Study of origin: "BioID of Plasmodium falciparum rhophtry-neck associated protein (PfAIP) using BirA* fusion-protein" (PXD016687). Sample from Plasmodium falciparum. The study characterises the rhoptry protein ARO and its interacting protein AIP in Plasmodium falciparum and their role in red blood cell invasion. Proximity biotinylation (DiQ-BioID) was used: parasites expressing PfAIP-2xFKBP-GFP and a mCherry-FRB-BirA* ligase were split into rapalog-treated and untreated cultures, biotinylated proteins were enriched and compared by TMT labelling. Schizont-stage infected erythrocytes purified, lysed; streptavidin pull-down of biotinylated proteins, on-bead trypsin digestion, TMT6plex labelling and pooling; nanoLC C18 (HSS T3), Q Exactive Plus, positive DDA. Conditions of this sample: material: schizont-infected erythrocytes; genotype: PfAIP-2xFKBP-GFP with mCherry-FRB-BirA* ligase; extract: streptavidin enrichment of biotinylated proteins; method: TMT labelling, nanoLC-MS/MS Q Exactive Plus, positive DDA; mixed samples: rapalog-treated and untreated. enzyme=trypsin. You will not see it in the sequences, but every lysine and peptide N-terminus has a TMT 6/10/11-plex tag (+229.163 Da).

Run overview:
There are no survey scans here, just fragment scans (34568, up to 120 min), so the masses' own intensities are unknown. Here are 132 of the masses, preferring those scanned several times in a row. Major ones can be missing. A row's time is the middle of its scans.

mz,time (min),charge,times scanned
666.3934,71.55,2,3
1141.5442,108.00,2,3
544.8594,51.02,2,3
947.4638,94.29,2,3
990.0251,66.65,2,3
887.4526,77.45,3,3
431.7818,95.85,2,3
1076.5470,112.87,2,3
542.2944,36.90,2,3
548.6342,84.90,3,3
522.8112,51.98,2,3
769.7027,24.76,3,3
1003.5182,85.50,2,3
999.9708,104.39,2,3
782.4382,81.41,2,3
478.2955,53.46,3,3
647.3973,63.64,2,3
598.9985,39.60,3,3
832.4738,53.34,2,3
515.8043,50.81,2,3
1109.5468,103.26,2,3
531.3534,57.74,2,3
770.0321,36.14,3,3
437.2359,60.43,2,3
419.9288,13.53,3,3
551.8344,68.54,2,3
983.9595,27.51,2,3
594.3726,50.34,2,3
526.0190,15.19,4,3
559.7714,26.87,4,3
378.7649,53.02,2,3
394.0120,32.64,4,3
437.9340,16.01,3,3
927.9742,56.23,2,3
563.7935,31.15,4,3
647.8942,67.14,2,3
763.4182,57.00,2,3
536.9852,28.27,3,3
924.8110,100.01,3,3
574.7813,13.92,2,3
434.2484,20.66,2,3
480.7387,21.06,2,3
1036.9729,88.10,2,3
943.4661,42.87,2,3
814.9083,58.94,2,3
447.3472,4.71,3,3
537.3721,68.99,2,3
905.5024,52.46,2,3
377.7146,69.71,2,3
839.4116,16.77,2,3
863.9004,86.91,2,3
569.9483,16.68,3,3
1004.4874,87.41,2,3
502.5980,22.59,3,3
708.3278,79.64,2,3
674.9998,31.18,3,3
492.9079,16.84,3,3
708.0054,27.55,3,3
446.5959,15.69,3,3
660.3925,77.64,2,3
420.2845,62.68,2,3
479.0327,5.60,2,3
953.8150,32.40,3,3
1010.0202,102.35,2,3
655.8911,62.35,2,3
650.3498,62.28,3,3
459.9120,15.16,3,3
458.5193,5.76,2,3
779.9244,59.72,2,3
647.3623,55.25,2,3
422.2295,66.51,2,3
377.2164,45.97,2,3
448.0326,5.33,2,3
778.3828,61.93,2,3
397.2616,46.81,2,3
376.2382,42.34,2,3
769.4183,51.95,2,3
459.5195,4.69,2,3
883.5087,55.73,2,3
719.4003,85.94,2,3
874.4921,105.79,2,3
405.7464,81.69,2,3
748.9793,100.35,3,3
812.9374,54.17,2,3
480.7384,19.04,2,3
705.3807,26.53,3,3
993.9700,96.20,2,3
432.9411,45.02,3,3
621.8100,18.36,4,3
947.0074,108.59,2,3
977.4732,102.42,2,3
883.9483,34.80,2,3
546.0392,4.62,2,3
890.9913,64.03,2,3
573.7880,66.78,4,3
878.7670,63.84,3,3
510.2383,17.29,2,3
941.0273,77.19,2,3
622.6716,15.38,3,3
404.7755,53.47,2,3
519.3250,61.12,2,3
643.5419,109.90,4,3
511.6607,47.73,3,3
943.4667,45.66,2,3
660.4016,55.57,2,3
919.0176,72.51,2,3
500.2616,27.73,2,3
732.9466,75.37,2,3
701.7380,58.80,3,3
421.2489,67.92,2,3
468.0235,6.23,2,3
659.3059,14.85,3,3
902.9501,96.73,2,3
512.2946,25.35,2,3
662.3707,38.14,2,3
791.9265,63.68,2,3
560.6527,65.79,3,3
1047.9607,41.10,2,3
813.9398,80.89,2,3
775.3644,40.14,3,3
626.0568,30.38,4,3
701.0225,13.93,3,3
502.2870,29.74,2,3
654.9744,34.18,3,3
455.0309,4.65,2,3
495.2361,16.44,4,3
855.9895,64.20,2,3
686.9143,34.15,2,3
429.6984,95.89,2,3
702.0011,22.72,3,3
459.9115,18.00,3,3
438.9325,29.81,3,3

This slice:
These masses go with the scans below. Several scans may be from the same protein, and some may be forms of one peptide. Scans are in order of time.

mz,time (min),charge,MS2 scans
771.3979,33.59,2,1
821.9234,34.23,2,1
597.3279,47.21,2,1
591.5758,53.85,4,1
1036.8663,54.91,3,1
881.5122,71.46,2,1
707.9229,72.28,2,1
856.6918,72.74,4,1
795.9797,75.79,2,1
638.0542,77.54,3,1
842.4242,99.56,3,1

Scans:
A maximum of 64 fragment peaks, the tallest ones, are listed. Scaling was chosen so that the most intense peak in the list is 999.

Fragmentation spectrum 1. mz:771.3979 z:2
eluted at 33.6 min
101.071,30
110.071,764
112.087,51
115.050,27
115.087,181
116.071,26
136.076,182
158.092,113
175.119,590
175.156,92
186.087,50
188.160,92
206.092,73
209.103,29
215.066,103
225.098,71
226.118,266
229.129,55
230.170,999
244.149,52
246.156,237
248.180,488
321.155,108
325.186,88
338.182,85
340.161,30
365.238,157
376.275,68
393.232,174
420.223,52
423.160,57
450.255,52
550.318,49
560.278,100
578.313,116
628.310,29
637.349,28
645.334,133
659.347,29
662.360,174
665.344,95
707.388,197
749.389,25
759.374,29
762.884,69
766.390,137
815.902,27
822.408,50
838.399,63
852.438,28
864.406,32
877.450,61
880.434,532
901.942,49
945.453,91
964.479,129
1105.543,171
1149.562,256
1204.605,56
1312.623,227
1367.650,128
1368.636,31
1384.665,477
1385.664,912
Match: YGQSTNPQVYR (prob. 99%)
Peak identities:
  230.170 tag ion
  175.119 y(1)
  880.434 b(6)
  1149.562 y(10)
  136.076 imm(Y)
  393.232 b(1)
  662.360 y(5)
  1105.543 b(8)
  365.238 a(1)
  766.390 b(5)
  645.334 y(5)-NH3
  964.479 y(8)
  578.313 b(3)
  158.092 y(1)-NH3
  321.155 y(2)-NH3
  665.344 b(4)
  325.186 int. PQV
  338.182 y(2)
  762.884 precursor-NH3++
  877.450 y(7)
  1204.605 b(9)
  420.223 y(3)-NH3
  450.255 b(2)
  112.087 imm(R-NH3)
  550.318 a(3)
  101.071 imm(Q)
  340.161 int. NPQ
  759.374 y(6)-NH3
  852.438 a(6)
  637.349 a(4)

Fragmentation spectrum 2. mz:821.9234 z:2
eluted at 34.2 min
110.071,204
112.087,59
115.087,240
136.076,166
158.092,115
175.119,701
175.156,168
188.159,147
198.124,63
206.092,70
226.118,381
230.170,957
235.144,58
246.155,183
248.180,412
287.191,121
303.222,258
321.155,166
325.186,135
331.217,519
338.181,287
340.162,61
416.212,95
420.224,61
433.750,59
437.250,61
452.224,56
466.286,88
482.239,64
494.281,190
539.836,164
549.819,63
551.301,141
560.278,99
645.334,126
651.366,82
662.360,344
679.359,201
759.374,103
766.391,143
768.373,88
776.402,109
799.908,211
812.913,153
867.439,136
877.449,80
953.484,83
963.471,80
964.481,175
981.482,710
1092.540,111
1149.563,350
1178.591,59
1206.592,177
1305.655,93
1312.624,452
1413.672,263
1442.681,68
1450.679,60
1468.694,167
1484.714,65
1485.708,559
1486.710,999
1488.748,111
Relative to scan 1, the neutral mass is about 101.05 Da heavier. The peaks in common include that scan's y(1), y(2), y(5), y(7), y(8) and y(10). Moved by the same mass: scan 1's b(1) to 494.281 (b(2) here), b(2) to 551.301 (b(3) here), b(3) to 679.359 (b(4) here), b(4) to 766.391 (b(5) here), b(5) to 867.439 (b(6) here).
Match: TYGQSTNPQVYR (prob. 99%)
Peak identities:
  230.170 tag ion
  981.482 b(7)
  175.119 y(1)
  331.217 b(1)
  1312.624 y(11)
  226.118 int. PQ
  1149.563 y(10)
  662.360 y(5)
  338.181 y(2)
  303.222 a(1)
  679.359 b(4)
  494.281 b(2)
  1206.592 b(9)
  964.481 y(8)
  136.076 imm(Y)
  321.155 y(2)-NH3
  812.913 precursor-H2O++
  766.391 b(5)
  551.301 b(3)
  867.439 b(6)
  325.186 int. PQV
  645.334 y(5)-NH3
  158.092 y(1)-NH3
  1092.540 y(9)
  776.402 y(6)
  759.374 y(6)-NH3
  1305.655 b(10)
  466.286 a(2)
  953.484 a(7)
  651.366 a(4)
  877.449 y(7)
  963.471 b(7)-H2O
  198.124 int. PQ-CO
  420.224 y(3)-NH3
  340.162 int. NPQ
  437.250 y(3)
  112.087 imm(R-NH3)
  1178.591 a(9)

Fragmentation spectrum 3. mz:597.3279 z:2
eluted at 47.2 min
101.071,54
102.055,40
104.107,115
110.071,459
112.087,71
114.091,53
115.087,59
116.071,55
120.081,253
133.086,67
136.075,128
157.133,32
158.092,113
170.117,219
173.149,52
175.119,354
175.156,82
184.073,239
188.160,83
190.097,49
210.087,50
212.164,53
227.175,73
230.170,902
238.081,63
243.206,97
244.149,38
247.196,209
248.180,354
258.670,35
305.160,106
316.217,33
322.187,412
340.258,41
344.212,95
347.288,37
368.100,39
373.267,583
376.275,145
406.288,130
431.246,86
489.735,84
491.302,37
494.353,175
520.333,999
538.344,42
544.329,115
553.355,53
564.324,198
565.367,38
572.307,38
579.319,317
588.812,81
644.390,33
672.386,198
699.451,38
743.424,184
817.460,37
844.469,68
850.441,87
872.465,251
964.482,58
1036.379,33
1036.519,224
Match: NSLQAEFR (prob. 99%)
Peak identities:
  230.170 tag ion
  322.187 y(2)
  175.119 y(1)
  120.081 imm(F)
  872.465 b(6)
  672.386 b(4)
  743.424 b(5)
  544.329 b(3)
  158.092 y(1)-NH3
  305.160 y(2)-NH3
  344.212 b(1)
  850.441 y(7)
  431.246 b(2)
  588.812 precursor-NH3++
  112.087 imm(R-NH3)
  844.469 a(6)
  101.071 imm(Q)
  102.055 imm(E)
  644.390 a(4)
  316.217 a(1)

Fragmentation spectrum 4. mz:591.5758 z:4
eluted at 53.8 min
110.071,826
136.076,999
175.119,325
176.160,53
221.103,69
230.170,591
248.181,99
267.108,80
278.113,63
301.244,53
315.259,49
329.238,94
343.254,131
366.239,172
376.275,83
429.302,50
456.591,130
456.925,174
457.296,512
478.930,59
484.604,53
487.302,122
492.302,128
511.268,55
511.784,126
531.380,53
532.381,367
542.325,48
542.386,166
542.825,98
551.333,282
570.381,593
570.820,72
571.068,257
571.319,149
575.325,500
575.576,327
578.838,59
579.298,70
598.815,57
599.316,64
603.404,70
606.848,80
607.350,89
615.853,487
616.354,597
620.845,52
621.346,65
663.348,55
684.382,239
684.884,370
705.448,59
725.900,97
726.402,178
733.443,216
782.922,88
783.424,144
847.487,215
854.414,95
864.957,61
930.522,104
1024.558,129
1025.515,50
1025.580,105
Match: LNLYNM(+15.99)HEQIEQAKR with an M+2 precursor (prob. 99%)
Peak identities:
  136.076 imm(Y)
  110.071 imm(H)
  616.354 y(8)++ iso1
  570.381 b(3)
  230.170 tag ion
  457.296 b(2)
  615.853 y(8)++
  684.884 y(9)++ iso1
  532.381 y(2)
  175.119 y(1)
  551.333 y(7)++
  684.382 y(9)++
  733.443 b(4)
  847.487 b(5)
  456.925 y(9)+++ iso1
  366.239 y(4)++
  542.386 a(3)
  343.254 b(1)
  456.591 y(9)+++
  487.302 y(6)++
  930.522 b(6)-CH4SO
  542.825 y(7)-H2O++ iso1
  607.350 y(8)-H2O++ iso1
  606.848 y(8)-H2O++
  267.108 int. HE
  278.113 int. YN
  705.448 a(4)
  429.302 a(2)
  315.259 a(1)
  542.325 y(7)-H2O++

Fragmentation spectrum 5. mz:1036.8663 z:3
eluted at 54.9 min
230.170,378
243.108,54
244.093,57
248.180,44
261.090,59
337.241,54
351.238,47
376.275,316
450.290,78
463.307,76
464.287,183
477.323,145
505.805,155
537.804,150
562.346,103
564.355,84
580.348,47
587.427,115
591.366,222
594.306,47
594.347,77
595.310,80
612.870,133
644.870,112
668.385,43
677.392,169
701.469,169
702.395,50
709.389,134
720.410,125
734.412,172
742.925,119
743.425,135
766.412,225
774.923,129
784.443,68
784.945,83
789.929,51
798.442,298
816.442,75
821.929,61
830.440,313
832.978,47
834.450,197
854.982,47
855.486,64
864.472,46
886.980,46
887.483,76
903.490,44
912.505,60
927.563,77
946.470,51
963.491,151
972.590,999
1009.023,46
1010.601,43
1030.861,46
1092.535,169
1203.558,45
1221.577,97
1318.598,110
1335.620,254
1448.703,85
Match: KNPEM(+15.99)LTENQINEEENENTK with an M+1 precursor (prob. 99%)
Peak identities:
  230.170 tag ion
  376.275 y(1)
  830.440 b(10)++
  1335.620 y(9)
  766.412 b(9)++
  591.366 y(3)
  834.450 y(5)
  464.287 b(4)++
  701.469 b(2)
  1092.535 y(7)
  963.491 y(6)
  537.804 b(5)++
  477.323 y(2)
  709.389 b(8)++
  720.410 y(4)
  587.427 b(1)
  644.870 b(7)++
  1318.598 y(9)-NH3
  1221.577 y(8)
  1448.703 y(10)
  594.347 b(6)++
  927.563 b(4)
  887.483 b(11)++ iso1
  816.442 y(5)-H2O
  821.929 b(10)-NH3++
  244.093 int. EN
  243.108 int. NQ
  946.470 y(6)-NH3
  702.395 y(4)-H2O
  351.238 b(2)++
  1030.861 precursor-NH3+++
  886.980 b(11)++
  1203.558 y(8)-H2O
  1010.601 b(5)-CH4SO

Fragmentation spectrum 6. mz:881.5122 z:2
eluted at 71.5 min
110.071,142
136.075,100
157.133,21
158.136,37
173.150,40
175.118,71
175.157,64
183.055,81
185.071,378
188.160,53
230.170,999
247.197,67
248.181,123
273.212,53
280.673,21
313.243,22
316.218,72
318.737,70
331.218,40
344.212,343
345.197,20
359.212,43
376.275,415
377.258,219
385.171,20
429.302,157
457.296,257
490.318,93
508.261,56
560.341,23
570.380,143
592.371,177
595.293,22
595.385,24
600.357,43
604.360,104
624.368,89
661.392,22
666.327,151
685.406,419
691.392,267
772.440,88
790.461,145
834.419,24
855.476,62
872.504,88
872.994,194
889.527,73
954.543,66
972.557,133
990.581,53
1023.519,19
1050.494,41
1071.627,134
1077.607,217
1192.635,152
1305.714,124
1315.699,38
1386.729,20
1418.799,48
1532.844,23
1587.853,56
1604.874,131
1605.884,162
Match: NILDSTVVSNNK (prob. 99%)
Peak identities:
  230.170 tag ion
  685.406 b(4)
  376.275 y(1)
  344.212 b(1)
  691.392 y(4)
  457.296 b(2)
  1077.607 y(8)
  872.994 precursor-NH3++
  429.302 a(2)
  1192.635 y(9)
  790.461 y(5)
  570.380 b(3)
  1071.627 b(8)
  972.557 b(7)
  1305.714 y(10)
  604.360 y(3)
  490.318 y(2)
  772.440 b(5)
  872.504 precursor-H2O++
  889.527 y(6)
  316.218 a(1)
  954.543 b(7)-H2O
  855.476 b(6)-H2O
  990.581 y(7)
  1418.799 y(11)
  1386.729 b(11)

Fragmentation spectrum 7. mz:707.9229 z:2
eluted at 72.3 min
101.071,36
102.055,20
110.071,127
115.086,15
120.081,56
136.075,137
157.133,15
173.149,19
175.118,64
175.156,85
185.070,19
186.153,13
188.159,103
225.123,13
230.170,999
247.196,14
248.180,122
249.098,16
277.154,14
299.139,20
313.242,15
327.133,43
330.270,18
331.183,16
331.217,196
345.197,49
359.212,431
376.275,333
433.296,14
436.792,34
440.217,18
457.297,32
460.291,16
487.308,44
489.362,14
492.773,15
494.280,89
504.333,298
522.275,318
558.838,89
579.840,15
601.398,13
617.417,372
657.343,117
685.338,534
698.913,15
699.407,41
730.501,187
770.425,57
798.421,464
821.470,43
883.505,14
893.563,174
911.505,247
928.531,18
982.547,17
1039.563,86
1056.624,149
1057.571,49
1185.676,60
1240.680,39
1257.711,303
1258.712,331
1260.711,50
Match: EYYIIQK (prob. 99%)
Peak identities:
  230.170 tag ion
  685.338 b(3)
  798.421 b(4)
  359.212 b(1)
  617.417 y(3)
  376.275 y(1)
  522.275 b(2)
  504.333 y(2)
  911.505 b(5)
  331.217 a(1)
  730.501 y(4)
  893.563 y(5)
  1056.624 y(6)
  136.075 imm(Y)
  657.343 a(3)
  494.280 a(2)
  1039.563 b(6)
  770.425 a(4)
  487.308 y(2)-NH3
  327.133 int. YY
  699.407 precursor-NH3++
  101.071 imm(Q)
  102.055 imm(E)
  299.139 int. YY-CO
  440.217 int. YYI
  698.913 precursor-H2O++
  277.154 int. YI
  883.505 a(5)

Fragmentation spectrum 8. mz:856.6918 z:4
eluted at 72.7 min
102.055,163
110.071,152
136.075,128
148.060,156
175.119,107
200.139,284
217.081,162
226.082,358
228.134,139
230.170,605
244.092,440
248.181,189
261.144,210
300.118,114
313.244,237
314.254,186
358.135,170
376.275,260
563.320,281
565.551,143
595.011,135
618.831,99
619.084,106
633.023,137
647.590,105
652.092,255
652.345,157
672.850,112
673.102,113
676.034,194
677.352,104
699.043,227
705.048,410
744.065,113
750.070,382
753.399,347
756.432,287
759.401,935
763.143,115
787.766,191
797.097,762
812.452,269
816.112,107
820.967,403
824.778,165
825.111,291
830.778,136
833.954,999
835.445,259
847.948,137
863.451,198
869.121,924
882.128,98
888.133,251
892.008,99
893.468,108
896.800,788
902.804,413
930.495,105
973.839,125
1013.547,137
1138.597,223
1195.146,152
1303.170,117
Match: YKPYDKYHNESYITDTVNENIE with an M+1 precursor (prob. 90%)
Peak identities:
  759.401 b(12)+++
  869.121 b(15)+++
  797.097 b(13)+++
  230.170 tag ion
  902.804 b(16)+++
  705.048 b(11)+++
  563.320 b(5)++
  1138.597 b(12)++
  261.144 y(2)
  676.034 b(10)+++
  358.135 int. NEN
  102.055 imm(E)
  148.060 y(1)
  1195.146 b(13)++
  110.071 imm(H)
  633.023 b(9)+++
  1013.547 b(10)++
  830.778 b(14)+++
  595.011 b(8)+++
  136.075 imm(Y)
  973.839 b(18)+++
  1303.170 b(15)++
  892.008 b(8)++

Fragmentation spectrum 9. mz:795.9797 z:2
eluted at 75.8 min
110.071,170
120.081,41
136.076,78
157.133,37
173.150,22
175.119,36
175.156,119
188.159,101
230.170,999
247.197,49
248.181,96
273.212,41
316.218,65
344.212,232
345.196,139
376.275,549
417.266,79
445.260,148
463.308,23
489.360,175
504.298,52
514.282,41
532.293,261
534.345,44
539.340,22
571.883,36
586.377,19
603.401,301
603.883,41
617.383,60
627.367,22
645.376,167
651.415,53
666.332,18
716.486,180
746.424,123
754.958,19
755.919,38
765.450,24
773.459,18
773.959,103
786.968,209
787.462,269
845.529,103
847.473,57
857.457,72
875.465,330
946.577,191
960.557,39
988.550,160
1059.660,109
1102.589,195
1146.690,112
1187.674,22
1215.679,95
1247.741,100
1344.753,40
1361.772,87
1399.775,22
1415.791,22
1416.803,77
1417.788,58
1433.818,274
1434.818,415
Match: NTSLTEINLK (prob. 99%)
Peak identities:
  230.170 tag ion
  376.275 y(1)
  875.465 b(6)
  603.401 y(3)
  787.462 precursor-NH3++
  532.293 b(3)
  344.212 b(1)
  786.968 precursor-H2O++
  1102.589 b(8)
  946.577 y(6)
  716.486 y(4)
  489.360 y(2)
  645.376 b(4)
  988.550 b(7)
  445.260 b(2)
  746.424 b(5)
  1146.690 y(8)
  1059.660 y(7)
  845.529 y(5)
  1247.741 y(9)
  1215.679 b(9)
  417.266 a(2)
  857.457 b(6)-H2O
  316.218 a(1)
  617.383 a(4)
  847.473 a(6)
  504.298 a(3)
  514.282 b(3)-H2O
  960.557 a(7)
  627.367 b(4)-H2O
  1187.674 a(9)
  586.377 y(3)-NH3

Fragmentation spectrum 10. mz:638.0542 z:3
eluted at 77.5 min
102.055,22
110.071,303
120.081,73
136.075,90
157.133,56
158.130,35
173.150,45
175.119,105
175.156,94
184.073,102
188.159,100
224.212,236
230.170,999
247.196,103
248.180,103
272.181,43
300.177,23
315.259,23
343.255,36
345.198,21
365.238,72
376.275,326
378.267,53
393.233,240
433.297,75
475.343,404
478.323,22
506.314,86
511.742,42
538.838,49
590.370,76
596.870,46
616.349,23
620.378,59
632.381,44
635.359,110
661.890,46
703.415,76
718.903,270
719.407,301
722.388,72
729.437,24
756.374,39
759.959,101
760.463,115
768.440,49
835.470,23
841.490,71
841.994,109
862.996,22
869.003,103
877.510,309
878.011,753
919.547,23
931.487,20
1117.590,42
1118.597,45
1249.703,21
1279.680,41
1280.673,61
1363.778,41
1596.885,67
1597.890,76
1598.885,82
Match: YIESIKEDVK with an M+1 precursor (prob. 99%)
Peak identities:
  230.170 tag ion
  475.343 y(2)
  376.275 y(1)
  719.407 y(4)
  718.903 b(8)++
  393.233 b(1)
  760.463 y(9)++ iso1
  635.359 b(3)
  759.959 y(9)++
  136.075 imm(Y)
  506.314 b(2)
  590.370 y(3)
  703.415 y(8)++
  365.238 a(1)
  722.388 b(4)
  768.440 b(9)++
  538.838 y(5)++
  596.870 b(6)++
  835.470 b(5)
  102.055 imm(E)
  478.323 a(2)

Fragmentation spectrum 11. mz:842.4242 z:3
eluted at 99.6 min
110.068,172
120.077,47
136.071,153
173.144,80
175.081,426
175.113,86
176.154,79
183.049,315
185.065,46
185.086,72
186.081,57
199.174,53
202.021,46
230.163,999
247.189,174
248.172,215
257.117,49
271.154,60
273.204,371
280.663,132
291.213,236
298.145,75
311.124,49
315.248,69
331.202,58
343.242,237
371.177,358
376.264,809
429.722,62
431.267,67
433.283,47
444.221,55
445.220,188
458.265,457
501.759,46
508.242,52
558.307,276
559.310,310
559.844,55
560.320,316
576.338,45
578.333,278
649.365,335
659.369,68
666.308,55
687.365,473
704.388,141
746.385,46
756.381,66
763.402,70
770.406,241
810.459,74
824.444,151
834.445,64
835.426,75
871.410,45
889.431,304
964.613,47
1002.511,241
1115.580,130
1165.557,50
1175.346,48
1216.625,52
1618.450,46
Match: FFYDSLNLEYDYAYNK with an M+2 precursor (prob. 40%)
Peak identities:
  687.365 b(3)
  889.431 b(5)
  1002.511 b(6)
  659.369 a(3)
  1165.557 y(7)
  501.759 y(6)++
  871.410 b(5)-H2O

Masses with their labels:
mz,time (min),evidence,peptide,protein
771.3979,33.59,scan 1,YGQSTNPQVYR,Lysine-rich membrane-associated PHISTb protein (Q8I3F0)
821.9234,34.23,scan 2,TYGQSTNPQVYR,Lysine-rich membrane-associated PHISTb protein (Q8I3F0)
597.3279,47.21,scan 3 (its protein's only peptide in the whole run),NSLQAEFR,glutamine--tRNA ligase (Q8IE10) (rests on one peptide)
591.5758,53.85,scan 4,LNLYNM(+15.99)HEQIEQAKR with an M+2 precursor,Rhoptry protein ROP14 (C6KSX6)
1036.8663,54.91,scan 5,KNPEM(+15.99)LTENQINEEENENTK with an M+1 precursor,Lysine-rich membrane-associated PHISTb protein (Q8I3F0)
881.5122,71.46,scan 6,NILDSTVVSNNK,"WD repeat-containing protein, putative (Q8IJZ5)"
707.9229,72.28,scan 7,EYYIIQK,"WD repeat-containing protein, putative (Q8IJZ5)"
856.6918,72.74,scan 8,YKPYDKYHNESYITDTVNENIE with an M+1 precursor,Rhoptry protein ROP14 (C6KSX6)
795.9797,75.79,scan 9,NTSLTEINLK,"WD repeat-containing protein, putative (Q8IJZ5)"
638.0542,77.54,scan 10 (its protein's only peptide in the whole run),YIESIKEDVK with an M+1 precursor,glutamine--tRNA ligase (Q8IE10) (rests on one peptide)
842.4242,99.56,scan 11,FFYDSLNLEYDYAYNK with an M+2 precursor (only a guess),"WD repeat-containing protein, putative (Q8IJZ5), if the peptide is right"

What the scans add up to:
- Scans 1, 2 and 5: 3 peptides of Lysine-rich membrane-associated PHISTb protein (PF3D7_0532400, Q8I3F0). These scans cover residues 320-331 and 414-433 of its 528 residues.
- Scans 3 and 10: 2 peptides of glutamine--tRNA ligase (PF3D7_1331700, Q8IE10). These scans cover residues 332-341 and 744-751 of its 918 residues.
- Scans 4 and 8: 2 peptides of Rhoptry protein ROP14 (PF3D7_0613300, C6KSX6). These scans cover residues 848-862 and 1401-1422 of its 1422 residues.
- Scans 6, 7 and 9: 3 peptides of WD repeat-containing protein, putative (PF3D7_1004200, Q8IJZ5). These scans cover residues 1209-1220, 1506-1512 and 2544-2553 of its 3013 residues. Scan 11 may belong here too.